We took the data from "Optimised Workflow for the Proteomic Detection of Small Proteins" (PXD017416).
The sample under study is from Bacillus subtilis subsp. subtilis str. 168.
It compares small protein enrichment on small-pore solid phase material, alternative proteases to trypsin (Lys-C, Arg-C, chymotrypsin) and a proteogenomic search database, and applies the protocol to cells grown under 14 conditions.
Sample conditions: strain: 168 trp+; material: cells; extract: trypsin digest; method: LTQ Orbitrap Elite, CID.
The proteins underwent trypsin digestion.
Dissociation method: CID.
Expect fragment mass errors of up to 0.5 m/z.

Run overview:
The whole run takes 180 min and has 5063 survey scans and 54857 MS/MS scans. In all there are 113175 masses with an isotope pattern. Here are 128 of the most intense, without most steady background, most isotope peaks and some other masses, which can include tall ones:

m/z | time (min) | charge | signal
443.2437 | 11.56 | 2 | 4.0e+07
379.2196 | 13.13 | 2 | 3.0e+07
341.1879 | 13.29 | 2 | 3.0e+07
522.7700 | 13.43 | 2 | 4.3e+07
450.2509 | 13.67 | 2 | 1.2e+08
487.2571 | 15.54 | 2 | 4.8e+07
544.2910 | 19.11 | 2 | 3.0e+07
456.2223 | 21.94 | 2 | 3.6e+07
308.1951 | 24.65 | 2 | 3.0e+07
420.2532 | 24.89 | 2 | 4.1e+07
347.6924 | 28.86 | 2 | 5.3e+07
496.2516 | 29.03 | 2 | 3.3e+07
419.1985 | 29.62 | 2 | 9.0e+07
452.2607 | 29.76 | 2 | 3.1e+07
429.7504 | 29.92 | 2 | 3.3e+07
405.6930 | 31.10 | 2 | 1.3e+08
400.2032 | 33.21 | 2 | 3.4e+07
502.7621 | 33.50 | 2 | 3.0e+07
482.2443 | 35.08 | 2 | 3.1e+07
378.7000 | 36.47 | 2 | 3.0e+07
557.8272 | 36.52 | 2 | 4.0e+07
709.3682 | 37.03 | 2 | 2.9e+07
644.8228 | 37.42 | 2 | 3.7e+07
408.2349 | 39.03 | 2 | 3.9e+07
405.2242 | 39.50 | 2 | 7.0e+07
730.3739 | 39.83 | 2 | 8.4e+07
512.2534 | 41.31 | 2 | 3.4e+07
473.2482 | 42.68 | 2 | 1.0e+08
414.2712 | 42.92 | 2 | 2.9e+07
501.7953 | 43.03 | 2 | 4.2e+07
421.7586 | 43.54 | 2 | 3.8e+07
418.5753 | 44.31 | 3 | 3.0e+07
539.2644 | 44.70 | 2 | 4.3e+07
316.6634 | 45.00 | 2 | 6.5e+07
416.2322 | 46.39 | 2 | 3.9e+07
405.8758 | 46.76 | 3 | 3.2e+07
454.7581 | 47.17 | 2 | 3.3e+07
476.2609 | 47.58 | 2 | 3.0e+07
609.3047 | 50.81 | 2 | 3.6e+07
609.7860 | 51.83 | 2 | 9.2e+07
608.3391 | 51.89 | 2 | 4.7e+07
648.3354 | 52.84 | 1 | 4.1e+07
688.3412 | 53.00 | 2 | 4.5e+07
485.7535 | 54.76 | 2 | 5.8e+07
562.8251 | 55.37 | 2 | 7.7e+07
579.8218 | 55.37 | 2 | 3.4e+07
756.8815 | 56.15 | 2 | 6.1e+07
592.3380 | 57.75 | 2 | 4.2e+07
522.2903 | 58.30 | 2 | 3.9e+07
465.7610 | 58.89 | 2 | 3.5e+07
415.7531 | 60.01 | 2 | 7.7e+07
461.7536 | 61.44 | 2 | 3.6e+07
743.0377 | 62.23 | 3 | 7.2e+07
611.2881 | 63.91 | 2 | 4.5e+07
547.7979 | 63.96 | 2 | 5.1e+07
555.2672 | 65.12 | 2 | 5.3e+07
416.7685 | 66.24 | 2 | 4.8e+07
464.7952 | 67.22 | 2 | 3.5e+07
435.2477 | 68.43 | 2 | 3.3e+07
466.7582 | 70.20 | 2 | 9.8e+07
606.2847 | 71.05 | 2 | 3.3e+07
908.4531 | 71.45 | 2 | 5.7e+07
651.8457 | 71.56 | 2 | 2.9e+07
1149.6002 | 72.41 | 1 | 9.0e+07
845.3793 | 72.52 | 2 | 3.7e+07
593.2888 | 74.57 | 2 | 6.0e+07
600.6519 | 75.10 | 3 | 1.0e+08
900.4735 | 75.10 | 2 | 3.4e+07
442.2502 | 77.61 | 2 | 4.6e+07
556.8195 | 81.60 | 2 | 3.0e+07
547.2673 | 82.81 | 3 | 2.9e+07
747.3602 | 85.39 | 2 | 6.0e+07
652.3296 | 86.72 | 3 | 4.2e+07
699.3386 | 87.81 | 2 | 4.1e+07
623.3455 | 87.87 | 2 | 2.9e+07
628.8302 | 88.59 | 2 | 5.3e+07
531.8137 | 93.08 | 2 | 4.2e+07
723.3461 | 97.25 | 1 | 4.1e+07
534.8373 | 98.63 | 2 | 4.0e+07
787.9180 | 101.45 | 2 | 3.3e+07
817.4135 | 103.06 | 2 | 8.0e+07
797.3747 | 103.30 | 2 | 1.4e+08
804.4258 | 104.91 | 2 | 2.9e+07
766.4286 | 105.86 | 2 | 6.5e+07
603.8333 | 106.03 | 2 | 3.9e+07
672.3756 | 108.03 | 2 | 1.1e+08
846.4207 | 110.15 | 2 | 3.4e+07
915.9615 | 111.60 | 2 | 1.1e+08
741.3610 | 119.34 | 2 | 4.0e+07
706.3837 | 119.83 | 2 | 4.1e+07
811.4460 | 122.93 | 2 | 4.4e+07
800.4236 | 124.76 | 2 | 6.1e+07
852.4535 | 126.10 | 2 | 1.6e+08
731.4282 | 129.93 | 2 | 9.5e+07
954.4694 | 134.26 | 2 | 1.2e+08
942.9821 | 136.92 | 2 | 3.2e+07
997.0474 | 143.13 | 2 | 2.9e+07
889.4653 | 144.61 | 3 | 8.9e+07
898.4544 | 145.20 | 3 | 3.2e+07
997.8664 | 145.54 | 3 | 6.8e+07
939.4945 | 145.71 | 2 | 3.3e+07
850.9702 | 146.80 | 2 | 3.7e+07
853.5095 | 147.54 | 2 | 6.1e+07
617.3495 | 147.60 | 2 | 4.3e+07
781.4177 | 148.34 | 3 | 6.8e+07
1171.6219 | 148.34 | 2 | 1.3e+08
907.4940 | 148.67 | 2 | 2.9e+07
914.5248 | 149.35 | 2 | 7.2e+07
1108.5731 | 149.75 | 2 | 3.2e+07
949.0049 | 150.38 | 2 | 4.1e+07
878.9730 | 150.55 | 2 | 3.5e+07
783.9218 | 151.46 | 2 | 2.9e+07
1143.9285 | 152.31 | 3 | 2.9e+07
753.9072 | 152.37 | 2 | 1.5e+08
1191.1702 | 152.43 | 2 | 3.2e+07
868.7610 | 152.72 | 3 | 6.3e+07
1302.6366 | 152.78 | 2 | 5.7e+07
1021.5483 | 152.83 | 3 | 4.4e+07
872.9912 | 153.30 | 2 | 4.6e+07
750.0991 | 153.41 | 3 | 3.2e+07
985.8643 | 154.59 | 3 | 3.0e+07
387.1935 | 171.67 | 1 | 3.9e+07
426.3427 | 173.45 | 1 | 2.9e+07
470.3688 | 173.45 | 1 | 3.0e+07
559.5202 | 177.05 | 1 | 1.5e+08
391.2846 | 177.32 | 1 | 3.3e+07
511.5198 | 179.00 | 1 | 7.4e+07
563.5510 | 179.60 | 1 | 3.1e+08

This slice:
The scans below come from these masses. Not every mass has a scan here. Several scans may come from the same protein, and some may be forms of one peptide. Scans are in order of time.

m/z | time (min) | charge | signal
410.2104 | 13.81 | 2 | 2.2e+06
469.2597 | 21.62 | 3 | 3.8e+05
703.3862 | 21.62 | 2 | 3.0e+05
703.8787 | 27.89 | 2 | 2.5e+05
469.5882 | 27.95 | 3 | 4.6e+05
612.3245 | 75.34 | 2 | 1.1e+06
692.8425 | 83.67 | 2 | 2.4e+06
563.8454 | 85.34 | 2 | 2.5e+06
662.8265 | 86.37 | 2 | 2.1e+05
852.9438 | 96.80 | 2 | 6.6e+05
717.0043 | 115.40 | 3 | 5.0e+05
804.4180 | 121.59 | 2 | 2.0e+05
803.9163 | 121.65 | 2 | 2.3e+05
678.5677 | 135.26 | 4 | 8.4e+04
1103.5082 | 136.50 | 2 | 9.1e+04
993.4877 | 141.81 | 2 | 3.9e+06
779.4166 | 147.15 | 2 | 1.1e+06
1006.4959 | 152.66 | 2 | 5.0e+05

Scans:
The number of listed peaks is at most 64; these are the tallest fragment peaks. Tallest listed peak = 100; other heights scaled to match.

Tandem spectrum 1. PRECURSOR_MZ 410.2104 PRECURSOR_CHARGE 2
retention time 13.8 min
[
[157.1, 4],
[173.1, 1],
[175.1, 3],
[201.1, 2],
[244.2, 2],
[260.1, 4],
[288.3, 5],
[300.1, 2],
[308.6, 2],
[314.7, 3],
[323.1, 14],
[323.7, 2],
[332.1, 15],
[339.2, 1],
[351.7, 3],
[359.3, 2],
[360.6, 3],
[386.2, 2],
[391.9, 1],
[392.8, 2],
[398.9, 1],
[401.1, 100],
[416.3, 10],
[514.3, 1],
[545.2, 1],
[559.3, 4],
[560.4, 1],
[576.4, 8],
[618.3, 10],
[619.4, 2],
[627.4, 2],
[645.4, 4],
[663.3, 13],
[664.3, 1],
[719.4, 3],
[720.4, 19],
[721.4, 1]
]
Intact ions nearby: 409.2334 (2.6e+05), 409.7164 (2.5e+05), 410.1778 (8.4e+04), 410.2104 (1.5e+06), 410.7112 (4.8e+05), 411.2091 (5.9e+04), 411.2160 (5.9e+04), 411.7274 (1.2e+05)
Fragment matches: y(1) 175.1, y(2) 288.3, y(3) 359.3, y(4) 416.3, y(5) 576.4, y(6) 663.3, y(6)++ 332.1, y(7) 720.4, b(3) 244.2, y(5)-NH3 559.3, y(6)-H2O++ 323.1, y(7)-H2O++ 351.7, b(4)-H2O 386.2, prec-H2O++ 401.1, y(5)-NH3 M+1 560.4, y(6) M+1 664.3, y(7) M+1 721.4
Peptide candidates: {"VGSC(cam)GAIR": "99%"}

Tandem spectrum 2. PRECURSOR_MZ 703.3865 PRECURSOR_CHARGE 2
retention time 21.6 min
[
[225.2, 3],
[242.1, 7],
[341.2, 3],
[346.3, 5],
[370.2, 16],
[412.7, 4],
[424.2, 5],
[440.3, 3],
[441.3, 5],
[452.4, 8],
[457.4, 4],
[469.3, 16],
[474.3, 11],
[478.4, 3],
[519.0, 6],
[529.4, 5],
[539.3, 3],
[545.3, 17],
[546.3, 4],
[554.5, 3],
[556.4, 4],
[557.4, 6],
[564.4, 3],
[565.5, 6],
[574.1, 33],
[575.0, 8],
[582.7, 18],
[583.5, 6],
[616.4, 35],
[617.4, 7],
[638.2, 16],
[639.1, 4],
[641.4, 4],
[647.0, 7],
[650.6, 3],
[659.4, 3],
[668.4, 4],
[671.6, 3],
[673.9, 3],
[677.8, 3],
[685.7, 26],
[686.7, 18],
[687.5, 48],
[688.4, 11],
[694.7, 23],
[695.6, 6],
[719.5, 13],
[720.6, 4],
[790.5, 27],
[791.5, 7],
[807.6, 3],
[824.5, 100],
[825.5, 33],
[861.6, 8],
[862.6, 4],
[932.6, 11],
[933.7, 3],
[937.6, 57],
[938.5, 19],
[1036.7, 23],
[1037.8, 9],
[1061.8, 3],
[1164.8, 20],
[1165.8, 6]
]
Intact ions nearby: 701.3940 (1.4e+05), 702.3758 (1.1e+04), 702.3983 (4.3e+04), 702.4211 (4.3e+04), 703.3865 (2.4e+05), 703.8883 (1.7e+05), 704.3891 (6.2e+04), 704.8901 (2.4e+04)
Fragment matches: y(3) 346.3, y(4) 474.3, y(5) 545.3, y(6) 616.4, y(7) 687.5, y(8) 824.5, y(9) 937.6, y(10) 1036.7, y(10)++ 519.0, y(11) 1164.8, y(12)++ 647.0, b(2) 242.1, b(3) 370.2, b(4) 469.3, b(6) 719.5, b(7) 790.5, b(8) 861.6, b(9) 932.6, y(4)-NH3 457.4, b(2)-NH3 225.2, b(4)-NH3 452.4, b(5)-H2O 564.4, b(5)-NH3 565.5, a(4) 441.3, a(5) 554.5, prec-H2O++ 694.7, y(5) M+1 546.3, y(6) M+1 617.4, y(7) M+1 688.4, b(6) M+1 720.6, b(7) M+1 791.5, y(8) M+1 825.5, b(8) M+1 862.6, b(9) M+1 933.7, y(9) M+1 938.5, y(10) M+1 1037.8, y(11) M+1 1165.8
Peptide candidates: {"IQQVIHAAAQNGR": "99%"}

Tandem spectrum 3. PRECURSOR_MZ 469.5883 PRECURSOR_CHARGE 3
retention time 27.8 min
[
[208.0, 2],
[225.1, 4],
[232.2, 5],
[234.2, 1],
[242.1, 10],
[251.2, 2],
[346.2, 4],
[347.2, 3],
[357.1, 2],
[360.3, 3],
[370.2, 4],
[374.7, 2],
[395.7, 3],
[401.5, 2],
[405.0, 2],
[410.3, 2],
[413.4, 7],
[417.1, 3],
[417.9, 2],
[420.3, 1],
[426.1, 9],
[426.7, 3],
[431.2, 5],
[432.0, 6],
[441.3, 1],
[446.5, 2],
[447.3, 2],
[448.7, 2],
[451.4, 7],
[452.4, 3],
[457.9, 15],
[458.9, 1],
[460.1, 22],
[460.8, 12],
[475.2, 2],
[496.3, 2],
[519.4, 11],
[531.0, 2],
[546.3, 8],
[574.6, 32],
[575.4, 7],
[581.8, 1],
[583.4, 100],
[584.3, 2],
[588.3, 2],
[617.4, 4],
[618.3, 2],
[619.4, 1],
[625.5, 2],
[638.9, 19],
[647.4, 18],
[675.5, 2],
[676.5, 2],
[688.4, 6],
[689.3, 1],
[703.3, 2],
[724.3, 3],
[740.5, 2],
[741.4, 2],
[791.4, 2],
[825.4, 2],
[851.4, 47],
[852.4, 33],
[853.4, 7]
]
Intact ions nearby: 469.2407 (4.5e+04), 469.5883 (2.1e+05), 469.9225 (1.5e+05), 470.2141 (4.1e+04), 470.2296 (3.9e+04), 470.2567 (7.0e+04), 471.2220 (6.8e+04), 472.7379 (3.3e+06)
Relative to scan 2, the neutral mass is about 0.98 Da heavier. Recurring here: that scan's b(2), b(3), y(10)++ and y(12)++.
Fragment matches: y(2) 232.2, y(5) 546.3, y(6) 617.4, y(7) 688.4, y(8)++ 413.4, y(10)++ 519.4, y(11)++ 583.4, y(12)++ 647.4, b(2) 242.1, b(3) 370.2, b(6)++ 360.3, b(11)++ 588.3, b(2)-NH3 225.1, b(9)-H2O++ 457.9, y(7) M+1 689.3
Peptide candidates: {"IQQVIHAAAQN(deam)GR": "95%", "IQQVIHAAAQ(deam)NGR": "5%"}
The fragments leave the site open.

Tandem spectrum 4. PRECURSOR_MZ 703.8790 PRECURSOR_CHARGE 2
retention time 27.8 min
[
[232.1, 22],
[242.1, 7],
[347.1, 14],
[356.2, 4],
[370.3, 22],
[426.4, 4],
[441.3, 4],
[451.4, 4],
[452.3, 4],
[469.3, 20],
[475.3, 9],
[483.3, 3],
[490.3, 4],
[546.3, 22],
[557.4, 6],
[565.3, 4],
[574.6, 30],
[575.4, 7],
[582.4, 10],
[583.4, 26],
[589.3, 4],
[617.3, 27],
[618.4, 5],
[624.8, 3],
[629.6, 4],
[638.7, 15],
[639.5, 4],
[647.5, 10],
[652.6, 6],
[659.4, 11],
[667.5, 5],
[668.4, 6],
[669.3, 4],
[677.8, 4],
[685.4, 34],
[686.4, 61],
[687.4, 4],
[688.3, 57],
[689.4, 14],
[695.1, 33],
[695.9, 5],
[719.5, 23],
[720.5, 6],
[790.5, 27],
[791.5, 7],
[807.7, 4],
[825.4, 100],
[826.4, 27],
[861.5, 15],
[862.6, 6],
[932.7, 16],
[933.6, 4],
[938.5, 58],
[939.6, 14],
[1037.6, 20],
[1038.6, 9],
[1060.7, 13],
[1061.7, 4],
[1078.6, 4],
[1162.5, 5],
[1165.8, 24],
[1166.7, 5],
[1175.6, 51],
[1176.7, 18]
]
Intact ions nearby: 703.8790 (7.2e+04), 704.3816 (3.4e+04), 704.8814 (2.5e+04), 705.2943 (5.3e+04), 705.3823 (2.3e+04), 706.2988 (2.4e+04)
Same neutral mass as scan 3, in a different charge state and at about the same time. Shared peaks include scan 3's b(2), b(3), y(2), y(5), y(6), y(7), y(11)++ and y(12)++.
Fragment matches: y(2) 232.1, y(3) 347.1, y(4) 475.3, y(5) 546.3, y(6) 617.3, y(7) 688.3, y(8) 825.4, y(9) 938.5, y(10) 1037.6, y(11) 1165.8, y(11)++ 583.4, y(12)++ 647.5, b(2) 242.1, b(3) 370.3, b(4) 469.3, b(5) 582.4, b(6) 719.5, b(7) 790.5, b(8) 861.5, b(9) 932.7, b(10) 1060.7, b(11) 1175.6, b(4)-H2O 451.4, b(4)-NH3 452.3, b(5)-NH3 565.3, a(4) 441.3, prec-H2O++ 695.1, y(6) M+1 618.4, y(7) M+1 689.4, b(6) M+1 720.5, b(7) M+1 791.5, y(8) M+1 826.4, b(8) M+1 862.6, b(9) M+1 933.6, y(9) M+1 939.6, y(10) M+1 1038.6, b(10) M+1 1061.7, y(11) M+1 1166.7, b(11) M+1 1176.7
Peptide candidates: {"IQQVIHAAAQN(deam)GR": "99%"}

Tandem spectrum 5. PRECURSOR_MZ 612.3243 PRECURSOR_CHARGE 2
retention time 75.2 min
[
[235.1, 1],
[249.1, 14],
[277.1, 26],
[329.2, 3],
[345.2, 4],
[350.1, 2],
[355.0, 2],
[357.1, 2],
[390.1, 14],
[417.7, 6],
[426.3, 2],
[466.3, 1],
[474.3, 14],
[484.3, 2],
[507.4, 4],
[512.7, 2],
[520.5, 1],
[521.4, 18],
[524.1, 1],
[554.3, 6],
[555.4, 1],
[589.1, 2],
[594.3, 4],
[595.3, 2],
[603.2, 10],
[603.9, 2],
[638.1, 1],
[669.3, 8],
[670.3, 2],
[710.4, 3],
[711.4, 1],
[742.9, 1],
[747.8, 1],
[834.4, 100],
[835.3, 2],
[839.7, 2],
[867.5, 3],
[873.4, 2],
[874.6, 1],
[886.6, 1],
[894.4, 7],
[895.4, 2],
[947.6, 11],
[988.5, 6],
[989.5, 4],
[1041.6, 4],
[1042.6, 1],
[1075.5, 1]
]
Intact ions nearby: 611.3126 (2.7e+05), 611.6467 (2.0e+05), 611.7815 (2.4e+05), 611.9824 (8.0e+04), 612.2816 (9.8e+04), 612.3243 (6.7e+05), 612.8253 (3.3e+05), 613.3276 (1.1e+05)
Fragment matches: y(7) 834.4, y(7)++ 417.7, y(8) 947.6, y(8)++ 474.3, b(2) 277.1, b(3) 390.1, y(4)-NH3 507.4, a(2) 249.1, prec-H2O++ 603.2, y(7) M+1 835.3
Peptide candidates: {"YLIPVNGEYR": "75%", "other": "25%"}

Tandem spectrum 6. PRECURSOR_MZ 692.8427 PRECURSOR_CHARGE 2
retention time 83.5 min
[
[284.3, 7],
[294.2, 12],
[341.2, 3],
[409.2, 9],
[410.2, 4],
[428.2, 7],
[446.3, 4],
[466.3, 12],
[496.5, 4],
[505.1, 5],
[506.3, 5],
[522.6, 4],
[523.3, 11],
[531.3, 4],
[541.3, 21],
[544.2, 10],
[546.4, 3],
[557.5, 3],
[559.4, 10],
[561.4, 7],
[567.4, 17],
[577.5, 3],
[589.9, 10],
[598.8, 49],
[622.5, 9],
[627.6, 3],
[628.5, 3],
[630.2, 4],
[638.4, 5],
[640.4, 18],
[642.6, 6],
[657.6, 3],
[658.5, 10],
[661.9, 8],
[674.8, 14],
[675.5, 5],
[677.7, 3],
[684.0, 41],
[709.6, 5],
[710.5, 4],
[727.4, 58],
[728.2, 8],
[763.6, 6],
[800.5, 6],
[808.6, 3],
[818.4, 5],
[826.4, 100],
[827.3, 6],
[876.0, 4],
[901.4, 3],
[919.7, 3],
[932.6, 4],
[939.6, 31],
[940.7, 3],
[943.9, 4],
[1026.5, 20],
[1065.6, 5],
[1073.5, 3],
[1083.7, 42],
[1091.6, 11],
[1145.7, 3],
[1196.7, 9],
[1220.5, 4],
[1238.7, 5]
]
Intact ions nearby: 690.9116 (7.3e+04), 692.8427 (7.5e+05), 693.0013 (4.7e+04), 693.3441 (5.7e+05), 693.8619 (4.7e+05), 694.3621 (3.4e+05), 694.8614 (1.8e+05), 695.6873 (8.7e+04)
Fragment matches: y(2) 294.2, y(3) 409.2, y(4) 466.3, y(5) 567.4, y(6) 727.4, y(7) 826.4, y(8) 939.6, y(9) 1026.5, y(10) 1083.7, y(11) 1196.7, y(11)++ 598.8, b(5) 446.3, b(6) 559.4, b(7) 658.5, b(8) 818.4, b(11) 1091.6, b(12) 1238.7, y(10)-H2O 1065.6, y(11)-H2O++ 589.9, b(3)-H2O 284.3, b(4)-H2O 341.2, b(5)-H2O 428.2, b(6)-H2O 541.3, b(7)-H2O 640.4, b(8)-H2O 800.5, b(9)-H2O 901.4, b(11)-H2O 1073.5, prec-H2O++ 684.0, y(6) M+1 728.2, y(7) M+1 827.3, y(8) M+1 940.7
Peptide candidates: {"TSLGSIVC(cam)TGDFK": "99%"}

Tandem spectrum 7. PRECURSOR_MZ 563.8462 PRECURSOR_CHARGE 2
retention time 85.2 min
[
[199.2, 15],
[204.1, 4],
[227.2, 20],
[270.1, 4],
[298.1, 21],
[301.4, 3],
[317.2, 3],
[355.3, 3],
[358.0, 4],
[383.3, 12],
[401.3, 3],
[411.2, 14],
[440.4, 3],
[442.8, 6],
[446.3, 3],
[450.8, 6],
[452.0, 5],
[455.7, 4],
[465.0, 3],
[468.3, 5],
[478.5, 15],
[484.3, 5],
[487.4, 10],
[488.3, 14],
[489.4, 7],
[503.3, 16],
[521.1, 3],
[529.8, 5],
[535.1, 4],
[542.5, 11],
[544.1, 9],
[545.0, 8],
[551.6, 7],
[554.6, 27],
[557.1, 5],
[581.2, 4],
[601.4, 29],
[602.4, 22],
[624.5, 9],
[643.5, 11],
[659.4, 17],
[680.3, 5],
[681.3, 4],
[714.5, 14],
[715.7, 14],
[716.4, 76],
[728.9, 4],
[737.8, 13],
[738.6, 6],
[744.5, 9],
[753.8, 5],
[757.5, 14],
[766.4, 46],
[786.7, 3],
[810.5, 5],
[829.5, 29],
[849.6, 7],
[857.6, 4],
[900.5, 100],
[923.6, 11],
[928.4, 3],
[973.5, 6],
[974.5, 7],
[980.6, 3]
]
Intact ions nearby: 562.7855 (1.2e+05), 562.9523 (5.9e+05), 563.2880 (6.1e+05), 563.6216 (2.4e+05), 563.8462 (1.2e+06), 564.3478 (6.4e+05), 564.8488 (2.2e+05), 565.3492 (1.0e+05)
Fragment matches: y(2) 204.1, y(3) 317.2, y(4) 446.3, y(5) 503.3, y(6) 602.4, y(7) 659.4, y(8) 716.4, y(9) 829.5, y(10) 900.5, y(10)++ 450.8, b(2) 227.2, b(3) 298.1, b(4) 411.2, b(5) 468.3, b(7) 624.5, b(9) 810.5, b(10) 923.6, b(11) 980.6, a(2) 199.2, a(4) 383.3, a(5) 440.4
Peptide candidates: {"IIALGGVGEIGK": "99%"}

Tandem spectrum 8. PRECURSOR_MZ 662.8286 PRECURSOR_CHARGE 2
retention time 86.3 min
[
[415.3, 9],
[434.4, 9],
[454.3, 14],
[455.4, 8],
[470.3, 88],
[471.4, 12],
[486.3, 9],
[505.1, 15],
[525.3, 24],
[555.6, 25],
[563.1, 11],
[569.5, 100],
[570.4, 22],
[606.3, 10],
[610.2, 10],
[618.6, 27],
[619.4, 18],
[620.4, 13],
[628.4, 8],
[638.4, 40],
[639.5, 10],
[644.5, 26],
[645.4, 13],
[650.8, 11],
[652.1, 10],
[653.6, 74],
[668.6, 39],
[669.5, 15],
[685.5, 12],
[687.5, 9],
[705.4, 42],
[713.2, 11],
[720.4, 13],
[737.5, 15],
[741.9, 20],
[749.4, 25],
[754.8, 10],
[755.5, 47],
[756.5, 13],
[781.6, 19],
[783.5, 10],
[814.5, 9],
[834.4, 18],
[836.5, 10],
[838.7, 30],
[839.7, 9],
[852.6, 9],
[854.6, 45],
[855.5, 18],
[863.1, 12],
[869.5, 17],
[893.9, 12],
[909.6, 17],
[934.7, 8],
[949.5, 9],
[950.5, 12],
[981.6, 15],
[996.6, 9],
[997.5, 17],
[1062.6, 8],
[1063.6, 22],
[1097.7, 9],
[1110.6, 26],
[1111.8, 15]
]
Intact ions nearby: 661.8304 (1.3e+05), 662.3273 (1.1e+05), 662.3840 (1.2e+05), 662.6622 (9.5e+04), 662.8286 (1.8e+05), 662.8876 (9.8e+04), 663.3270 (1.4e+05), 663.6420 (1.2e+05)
Fragment matches: y(3) 454.3, y(4) 525.3, y(5) 638.4, y(6) 737.5, y(7) 852.6, y(8) 981.6, y(9) 1110.6, b(6) 687.5, prec-H2O++ 653.6, y(5) M+1 639.5, y(9) M+1 1111.8
Peptide candidates: {"ITEEDVIAFC(cam)K": "99%"}

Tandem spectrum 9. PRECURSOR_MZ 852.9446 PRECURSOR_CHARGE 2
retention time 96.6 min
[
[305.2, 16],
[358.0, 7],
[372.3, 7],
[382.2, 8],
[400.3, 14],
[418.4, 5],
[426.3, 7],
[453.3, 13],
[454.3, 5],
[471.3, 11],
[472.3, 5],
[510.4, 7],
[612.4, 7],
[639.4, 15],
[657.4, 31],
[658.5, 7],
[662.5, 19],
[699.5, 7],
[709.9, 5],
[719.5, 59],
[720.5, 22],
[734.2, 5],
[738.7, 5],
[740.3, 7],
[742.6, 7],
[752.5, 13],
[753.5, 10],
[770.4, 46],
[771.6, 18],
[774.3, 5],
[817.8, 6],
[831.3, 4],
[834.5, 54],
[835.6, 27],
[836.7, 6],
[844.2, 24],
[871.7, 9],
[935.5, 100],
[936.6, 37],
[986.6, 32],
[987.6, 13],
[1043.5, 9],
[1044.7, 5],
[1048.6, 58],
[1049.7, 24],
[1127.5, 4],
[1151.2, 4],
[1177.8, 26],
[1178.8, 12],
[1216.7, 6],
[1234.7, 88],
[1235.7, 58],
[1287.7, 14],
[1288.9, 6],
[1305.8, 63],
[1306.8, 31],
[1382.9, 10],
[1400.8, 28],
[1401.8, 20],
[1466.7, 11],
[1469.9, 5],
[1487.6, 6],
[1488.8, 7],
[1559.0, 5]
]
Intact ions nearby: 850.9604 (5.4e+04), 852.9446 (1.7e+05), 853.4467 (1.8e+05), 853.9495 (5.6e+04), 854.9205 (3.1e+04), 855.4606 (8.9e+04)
Fragment matches: y(3) 305.2, y(4) 418.4, y(6) 662.5, y(7) 719.5, y(8) 834.5, y(9) 935.5, y(10) 1048.6, y(11) 1177.8, y(12) 1234.7, y(13) 1305.8, y(14)++ 709.9, y(16)++ 774.3, y(17)++ 817.8, b(5) 400.3, b(6) 471.3, b(8) 657.4, b(9) 770.4, b(11) 986.6, b(12) 1043.5, b(14) 1287.7, b(15) 1400.8, b(17) 1559.0, y(12)-H2O 1216.7, b(5)-H2O 382.2, b(6)-H2O 453.3, b(7)-H2O 510.4, b(8)-H2O 639.4, b(9)-H2O 752.5, b(16)-H2O 1469.9, a(5) 372.3, a(9) 742.6, prec-H2O++ 844.2, b(8) M+1 658.5, y(7) M+1 720.5, b(9) M+1 771.6, y(8) M+1 835.6, y(9) M+1 936.6, b(11) M+1 987.6, b(12) M+1 1044.7, y(10) M+1 1049.7, y(11) M+1 1178.8, y(12) M+1 1235.7, b(14) M+1 1288.9, y(13) M+1 1306.8
Peptide candidates: {"ASGAIAGEITDGPFLSAK": "99%"}

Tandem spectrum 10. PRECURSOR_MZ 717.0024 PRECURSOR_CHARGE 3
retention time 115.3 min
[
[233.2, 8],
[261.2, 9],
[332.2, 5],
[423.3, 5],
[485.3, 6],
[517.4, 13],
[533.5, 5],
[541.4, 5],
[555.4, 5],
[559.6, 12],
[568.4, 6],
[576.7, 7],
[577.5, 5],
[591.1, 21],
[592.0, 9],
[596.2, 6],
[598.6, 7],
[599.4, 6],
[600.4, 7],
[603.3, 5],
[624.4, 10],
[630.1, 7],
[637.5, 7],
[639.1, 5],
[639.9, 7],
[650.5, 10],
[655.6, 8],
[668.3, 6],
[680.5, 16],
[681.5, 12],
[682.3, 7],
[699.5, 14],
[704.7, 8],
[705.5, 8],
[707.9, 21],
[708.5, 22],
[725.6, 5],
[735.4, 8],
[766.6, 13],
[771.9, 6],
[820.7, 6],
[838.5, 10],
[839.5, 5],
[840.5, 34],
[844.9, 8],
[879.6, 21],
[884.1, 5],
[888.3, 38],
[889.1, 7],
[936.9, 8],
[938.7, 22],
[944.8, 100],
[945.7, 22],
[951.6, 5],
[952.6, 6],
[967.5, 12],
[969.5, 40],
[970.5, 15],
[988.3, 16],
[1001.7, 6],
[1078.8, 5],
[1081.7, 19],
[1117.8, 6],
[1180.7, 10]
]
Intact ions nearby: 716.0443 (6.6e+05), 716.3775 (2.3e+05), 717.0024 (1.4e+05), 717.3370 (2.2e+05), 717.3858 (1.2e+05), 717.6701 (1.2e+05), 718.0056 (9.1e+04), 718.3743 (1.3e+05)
Fragment matches: y(4) 517.4, y(5) 680.5, y(6) 840.5, y(7) 969.5, y(7)++ 485.3, y(13)++ 844.9, y(15)++ 944.8, y(16)++ 1001.7, b(2) 261.2, b(6) 725.6, b(7) 838.5, b(8) 967.5, b(9) 1081.7, b(9)++ 541.4, b(10) 1180.7, b(10)++ 591.1, b(11)++ 655.6, b(12)++ 735.4, b(15)++ 938.7, b(16)++ 988.3, y(7)-H2O 951.6, y(7)-NH3 952.6, a(2) 233.2, b(7) M+1 839.5, y(7) M+1 970.5
Peptide candidates: {"FIAETYLENVEC(cam)YNEVR": "99%"}

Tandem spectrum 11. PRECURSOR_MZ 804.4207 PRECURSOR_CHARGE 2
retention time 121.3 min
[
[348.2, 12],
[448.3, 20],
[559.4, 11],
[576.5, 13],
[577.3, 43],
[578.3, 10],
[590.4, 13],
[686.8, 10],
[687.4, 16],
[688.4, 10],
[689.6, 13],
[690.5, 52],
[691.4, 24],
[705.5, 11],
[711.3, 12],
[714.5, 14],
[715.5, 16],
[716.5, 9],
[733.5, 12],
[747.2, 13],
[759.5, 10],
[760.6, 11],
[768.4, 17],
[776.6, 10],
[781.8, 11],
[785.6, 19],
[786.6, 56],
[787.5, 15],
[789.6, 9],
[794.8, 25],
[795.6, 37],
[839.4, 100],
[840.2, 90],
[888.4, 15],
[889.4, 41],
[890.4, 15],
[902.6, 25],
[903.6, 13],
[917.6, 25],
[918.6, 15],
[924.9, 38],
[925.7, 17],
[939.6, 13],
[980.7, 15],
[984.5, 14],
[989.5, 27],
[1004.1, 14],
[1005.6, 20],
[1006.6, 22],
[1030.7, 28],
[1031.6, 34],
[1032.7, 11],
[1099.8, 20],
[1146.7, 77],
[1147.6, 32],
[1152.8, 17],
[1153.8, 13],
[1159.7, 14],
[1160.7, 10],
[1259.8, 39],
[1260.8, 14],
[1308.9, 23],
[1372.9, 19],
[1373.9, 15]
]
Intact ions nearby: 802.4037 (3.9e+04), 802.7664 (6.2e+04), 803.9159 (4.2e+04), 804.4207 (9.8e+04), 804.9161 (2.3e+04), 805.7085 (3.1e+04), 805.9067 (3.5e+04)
Fragment matches: y(4) 448.3, y(5) 577.3, y(6) 690.5, y(8) 902.6, y(9) 1031.6, y(10) 1146.7, y(11) 1259.8, y(12) 1372.9, b(3) 348.2, b(5) 576.5, b(6) 705.5, b(8) 917.6, b(9) 1030.7, b(10) 1159.7, b(6)-H2O 687.4, y(5)-H2O or b(5)-NH3 559.4, b(7)-H2O or y(7)-NH3 786.6, y(5) M+1 578.3, y(6) M+1 691.4, y(8) M+1 903.6, b(8) M+1 918.6, y(9) M+1 1032.7, y(10) M+1 1147.6, b(10) M+1 1160.7, y(11) M+1 1260.8, y(12) M+1 1373.9
Peptide candidates: {"YALIDEVILEEDGK at M+1": "90%"}

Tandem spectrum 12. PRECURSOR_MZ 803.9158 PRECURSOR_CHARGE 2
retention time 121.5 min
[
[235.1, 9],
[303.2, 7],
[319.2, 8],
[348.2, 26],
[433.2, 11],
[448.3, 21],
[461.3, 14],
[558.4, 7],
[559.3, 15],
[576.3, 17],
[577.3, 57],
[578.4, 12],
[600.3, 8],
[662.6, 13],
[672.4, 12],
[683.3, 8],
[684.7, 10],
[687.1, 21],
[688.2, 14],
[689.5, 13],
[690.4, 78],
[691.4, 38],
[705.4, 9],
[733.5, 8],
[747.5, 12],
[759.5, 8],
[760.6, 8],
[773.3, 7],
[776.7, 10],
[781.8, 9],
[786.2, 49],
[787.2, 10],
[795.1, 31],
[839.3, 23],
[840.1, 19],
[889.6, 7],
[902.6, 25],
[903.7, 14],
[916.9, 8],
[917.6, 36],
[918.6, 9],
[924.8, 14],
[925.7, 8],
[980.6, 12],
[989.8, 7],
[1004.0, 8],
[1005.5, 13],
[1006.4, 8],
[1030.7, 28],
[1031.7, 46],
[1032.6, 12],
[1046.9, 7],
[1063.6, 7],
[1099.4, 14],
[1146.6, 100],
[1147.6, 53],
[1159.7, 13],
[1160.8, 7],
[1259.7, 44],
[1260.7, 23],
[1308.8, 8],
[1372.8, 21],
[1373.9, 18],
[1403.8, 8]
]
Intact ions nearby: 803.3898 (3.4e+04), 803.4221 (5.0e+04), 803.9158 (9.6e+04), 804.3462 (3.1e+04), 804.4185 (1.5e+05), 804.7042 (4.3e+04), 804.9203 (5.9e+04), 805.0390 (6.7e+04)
Fragment matches: y(3) 319.2, y(4) 448.3, y(5) 577.3, y(6) 690.4, y(8) 902.6, y(9) 1031.7, y(10) 1146.6, y(11) 1259.7, y(12) 1372.8, y(12)++ 687.1, b(2) 235.1, b(3) 348.2, b(4) 461.3, b(5) 576.3, b(6) 705.4, b(8) 917.6, b(9) 1030.7, b(10) 1159.7, b(12) 1403.8, y(6)-H2O 672.4, b(5)-H2O 558.4, a(8) 889.6, y(5)-H2O or b(5)-NH3 559.3, prec-H2O++ 795.1, y(5) M+1 578.4, y(6) M+1 691.4, y(8) M+1 903.7, b(8) M+1 918.6, y(9) M+1 1032.6, y(10) M+1 1147.6, b(10) M+1 1160.8, y(11) M+1 1260.7, y(12) M+1 1373.9
Peptide candidates: {"YALIDEVILEEDGK": "99%"}

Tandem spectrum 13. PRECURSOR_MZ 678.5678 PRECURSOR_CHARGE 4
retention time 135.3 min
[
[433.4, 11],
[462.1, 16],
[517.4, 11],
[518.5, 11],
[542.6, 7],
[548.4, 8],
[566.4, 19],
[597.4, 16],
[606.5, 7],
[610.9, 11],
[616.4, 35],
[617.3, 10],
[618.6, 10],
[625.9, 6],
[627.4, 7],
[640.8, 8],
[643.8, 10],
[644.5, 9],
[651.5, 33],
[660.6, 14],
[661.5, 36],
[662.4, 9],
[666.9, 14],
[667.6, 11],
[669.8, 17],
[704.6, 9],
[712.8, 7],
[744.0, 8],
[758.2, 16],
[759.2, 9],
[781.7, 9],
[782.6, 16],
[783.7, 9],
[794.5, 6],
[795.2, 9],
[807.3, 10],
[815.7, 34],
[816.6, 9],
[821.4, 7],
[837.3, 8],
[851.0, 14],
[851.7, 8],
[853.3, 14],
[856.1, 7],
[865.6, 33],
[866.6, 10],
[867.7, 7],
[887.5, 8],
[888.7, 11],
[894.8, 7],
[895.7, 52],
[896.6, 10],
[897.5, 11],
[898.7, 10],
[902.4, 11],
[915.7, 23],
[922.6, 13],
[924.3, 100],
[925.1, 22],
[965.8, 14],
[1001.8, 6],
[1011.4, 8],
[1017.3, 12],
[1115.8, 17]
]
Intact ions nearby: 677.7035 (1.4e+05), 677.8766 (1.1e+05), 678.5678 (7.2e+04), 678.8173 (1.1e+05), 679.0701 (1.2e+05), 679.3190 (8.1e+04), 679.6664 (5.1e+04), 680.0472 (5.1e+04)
Fragment matches: y(5) 651.5, y(6) 782.6, y(7) 897.5, y(12)++ 758.2, y(13)++ 815.7, y(14)++ 895.7, y(15)++ 924.3, y(15)+++ 616.4, y(16)++ 1017.3, b(5) 566.4, b(7) 865.6, b(7)++ 433.4, b(8) 922.6, b(8)++ 462.1, b(13)++ 794.5, b(14)++ 851.0, b(16)++ 965.8, y(4)-H2O 518.5, b(6)-H2O 661.5, b(6)-H2O M+1 662.4, y(6) M+1 783.7, b(7) M+1 866.6
Peptide candidates: {"HVISELWGC(cam)DFDKLNDMDFIEK": "99%"}

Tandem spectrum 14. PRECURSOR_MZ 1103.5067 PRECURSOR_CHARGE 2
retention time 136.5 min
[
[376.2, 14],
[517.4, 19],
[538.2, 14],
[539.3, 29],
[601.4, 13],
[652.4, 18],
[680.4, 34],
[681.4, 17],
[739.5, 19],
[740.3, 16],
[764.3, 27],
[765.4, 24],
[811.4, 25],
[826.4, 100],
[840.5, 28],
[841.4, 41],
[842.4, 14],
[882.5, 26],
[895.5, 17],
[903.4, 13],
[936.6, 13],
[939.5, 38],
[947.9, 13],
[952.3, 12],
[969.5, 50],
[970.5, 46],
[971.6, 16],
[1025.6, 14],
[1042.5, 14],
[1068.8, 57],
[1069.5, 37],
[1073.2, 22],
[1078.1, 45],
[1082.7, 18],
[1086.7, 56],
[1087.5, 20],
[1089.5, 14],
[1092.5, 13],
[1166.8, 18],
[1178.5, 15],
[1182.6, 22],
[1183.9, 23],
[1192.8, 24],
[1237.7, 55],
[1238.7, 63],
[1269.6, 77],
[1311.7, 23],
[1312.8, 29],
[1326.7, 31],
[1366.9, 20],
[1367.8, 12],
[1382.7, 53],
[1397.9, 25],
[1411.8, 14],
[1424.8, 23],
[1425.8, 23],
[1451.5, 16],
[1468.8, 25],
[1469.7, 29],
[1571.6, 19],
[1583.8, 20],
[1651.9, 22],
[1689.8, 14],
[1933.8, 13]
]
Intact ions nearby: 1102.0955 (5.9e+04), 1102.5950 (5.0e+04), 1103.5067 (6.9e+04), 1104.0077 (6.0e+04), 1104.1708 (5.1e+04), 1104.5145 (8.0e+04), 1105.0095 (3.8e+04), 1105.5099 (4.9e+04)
Relative to scan 10, this peptide measures about 57.01 Da heavier. The peaks in common include scan 10's y(4), y(5), y(6) and y(7). Moved by the same mass: that scan's b(7) to 895.5, b(10) to 1237.7.
Fragment matches: y(4) 517.4, y(5) 680.4, y(6) 840.5, y(7) 969.5, y(8) 1068.8, y(9) 1182.6, y(10) 1311.7, y(11) 1424.8, b(7) 895.5, b(10) 1237.7, b(13) 1689.8, b(5)-H2O 601.4, y(5) M+1 681.4, y(11) M+1 1425.8
Peptide candidates: {"(cam)-FIAETYLENVEC(cam)YNEVR": "70%", "other": "30%"}

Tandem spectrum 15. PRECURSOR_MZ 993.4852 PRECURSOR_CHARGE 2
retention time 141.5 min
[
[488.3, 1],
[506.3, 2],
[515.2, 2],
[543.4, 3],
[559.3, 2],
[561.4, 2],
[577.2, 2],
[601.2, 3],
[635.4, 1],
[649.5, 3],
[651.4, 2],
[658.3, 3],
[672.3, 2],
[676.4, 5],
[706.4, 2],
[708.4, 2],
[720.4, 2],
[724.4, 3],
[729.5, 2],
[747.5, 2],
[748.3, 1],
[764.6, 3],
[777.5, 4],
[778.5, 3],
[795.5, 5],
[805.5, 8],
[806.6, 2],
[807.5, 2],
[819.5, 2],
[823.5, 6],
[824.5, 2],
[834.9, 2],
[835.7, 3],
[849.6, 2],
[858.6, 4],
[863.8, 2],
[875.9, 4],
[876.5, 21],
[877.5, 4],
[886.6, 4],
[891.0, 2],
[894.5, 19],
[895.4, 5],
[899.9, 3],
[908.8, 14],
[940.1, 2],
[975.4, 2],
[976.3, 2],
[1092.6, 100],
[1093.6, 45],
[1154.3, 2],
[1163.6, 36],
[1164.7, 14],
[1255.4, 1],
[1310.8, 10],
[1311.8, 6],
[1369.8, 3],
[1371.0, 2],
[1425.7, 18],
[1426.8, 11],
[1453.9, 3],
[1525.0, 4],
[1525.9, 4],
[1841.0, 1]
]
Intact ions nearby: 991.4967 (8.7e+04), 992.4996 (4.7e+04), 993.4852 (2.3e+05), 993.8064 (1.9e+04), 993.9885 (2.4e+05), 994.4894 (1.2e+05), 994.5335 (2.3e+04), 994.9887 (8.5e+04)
Fragment matches: y(5) 649.5, y(6) 764.6, y(9) 1092.6, y(10) 1163.6, y(11) 1310.8, y(12) 1425.7, y(15)++ 834.9, y(16)++ 908.8, b(6) 561.4, b(7) 676.4, b(8) 823.5, b(9) 894.5, b(6)-H2O 543.4, b(7)-H2O 658.3, b(8)-H2O 805.5, b(9)-H2O 876.5, a(8) 795.5, b(8)-H2O M+1 806.6, b(8) M+1 824.5, b(9) M+1 895.4, y(9) M+1 1093.6, y(10) M+1 1164.7, y(11) M+1 1311.8, y(12) M+1 1426.8
Peptide candidates: {"VAFGSVDFAPC(cam)ADFELLK": "99%"}

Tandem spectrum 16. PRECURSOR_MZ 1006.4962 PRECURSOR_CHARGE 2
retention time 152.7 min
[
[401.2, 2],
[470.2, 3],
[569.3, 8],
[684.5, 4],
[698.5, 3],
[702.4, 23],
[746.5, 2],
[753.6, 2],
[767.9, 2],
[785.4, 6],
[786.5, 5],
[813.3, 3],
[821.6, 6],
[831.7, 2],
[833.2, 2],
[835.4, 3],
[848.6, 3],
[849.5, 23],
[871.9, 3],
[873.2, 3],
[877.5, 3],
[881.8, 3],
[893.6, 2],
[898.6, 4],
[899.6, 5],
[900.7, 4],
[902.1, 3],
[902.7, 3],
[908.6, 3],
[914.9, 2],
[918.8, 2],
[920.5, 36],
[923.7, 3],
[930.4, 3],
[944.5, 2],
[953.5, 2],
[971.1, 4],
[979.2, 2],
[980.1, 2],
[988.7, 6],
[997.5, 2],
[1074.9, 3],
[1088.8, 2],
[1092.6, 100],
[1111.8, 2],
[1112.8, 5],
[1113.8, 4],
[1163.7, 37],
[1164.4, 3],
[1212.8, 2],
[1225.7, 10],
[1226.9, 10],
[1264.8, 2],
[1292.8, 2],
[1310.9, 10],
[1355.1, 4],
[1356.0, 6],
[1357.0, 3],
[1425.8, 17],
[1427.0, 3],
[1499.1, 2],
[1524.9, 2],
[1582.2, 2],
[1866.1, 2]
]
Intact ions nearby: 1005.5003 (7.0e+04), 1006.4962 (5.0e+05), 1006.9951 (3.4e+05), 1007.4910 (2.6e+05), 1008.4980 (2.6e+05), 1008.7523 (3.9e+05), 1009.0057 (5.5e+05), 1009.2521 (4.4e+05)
Relative to scan 15, the neutral mass is about 26.02 Da heavier. The peaks in common include that scan's y(9), y(10), y(11), y(12) and y(16)++. Shifted by that mass: scan 15's b(7) to 702.4, b(8) to 849.5, b(9) to 920.5.
Fragment matches: y(9) 1092.6, y(10) 1163.7, y(11) 1310.9, y(12) 1425.8, y(13) 1524.9, y(16)++ 908.6, b(4) 401.2, b(7) 702.4, b(8) 849.5, b(9) 920.5, y(6)-H2O 746.5, y(11)-H2O 1292.8, b(5)-H2O 470.2, b(6)-H2O 569.3, b(7)-H2O 684.5, a(8) 821.6, prec-H2O++ 997.5, y(12) M+1 1427.0
Peptide candidates: {"(+26)-VAFGSVDFAPC(cam)ADFELLK": "90%"}

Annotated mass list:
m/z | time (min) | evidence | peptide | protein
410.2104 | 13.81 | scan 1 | VGSC(cam)GAIR | deoD
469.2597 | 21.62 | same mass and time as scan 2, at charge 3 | IQQVIHAAAQNGR | rnjB
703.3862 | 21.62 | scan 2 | IQQVIHAAAQNGR | rnjB
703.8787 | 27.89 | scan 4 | IQQVIHAAAQN(deam)GR | rnjB
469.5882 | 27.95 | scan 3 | IQQVIHAAAQN(deam)GR (site uncertain) | rnjB
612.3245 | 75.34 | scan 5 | YLIPVNGEYR (uncertain) | rnjB, if the peptide is right
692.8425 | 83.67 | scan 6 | TSLGSIVC(cam)TGDFK | rnjB
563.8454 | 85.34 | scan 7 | IIALGGVGEIGK | rnjB
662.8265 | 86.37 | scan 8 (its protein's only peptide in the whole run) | ITEEDVIAFC(cam)K | ydaB (rests on one peptide)
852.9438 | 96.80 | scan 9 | ASGAIAGEITDGPFLSAK | trmK
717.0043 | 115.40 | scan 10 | FIAETYLENVEC(cam)YNEVR | deoD
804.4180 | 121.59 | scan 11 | YALIDEVILEEDGK at M+1 | trmK
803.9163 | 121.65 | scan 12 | YALIDEVILEEDGK | trmK
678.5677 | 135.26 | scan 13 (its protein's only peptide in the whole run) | HVISELWGC(cam)DFDKLNDMDFIEK | speH (rests on one peptide)
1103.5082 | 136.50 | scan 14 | (cam)-FIAETYLENVEC(cam)YNEVR (uncertain) | deoD, if the peptide is right
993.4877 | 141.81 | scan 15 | VAFGSVDFAPC(cam)ADFELLK | deoD
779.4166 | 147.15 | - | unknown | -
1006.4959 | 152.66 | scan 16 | (+26)-VAFGSVDFAPC(cam)ADFELLK | deoD

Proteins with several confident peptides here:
- Scans 1, 10, 15 and 16: 3 peptides of Purine nucleoside phosphorylase DeoD-type (deoD, O34925). These scans cover residues 27-43, 88-95 and 118-135 of its 233 residues. Scan 14 may belong here too.
- Scans 2, 3, 4, 6 and 7: 3 peptides of Ribonuclease J2 (rnjB, O31760). These scans cover residues 11-22, 154-166 and 239-251 of its 555 residues. Scan 5 may belong here too.
- Scans 9, 11 and 12: 2 peptides of tRNA (adenine(22)-N(1))-methyltransferase (trmK, P54471). These scans cover residues 43-60 and 138-151 of its 238 residues.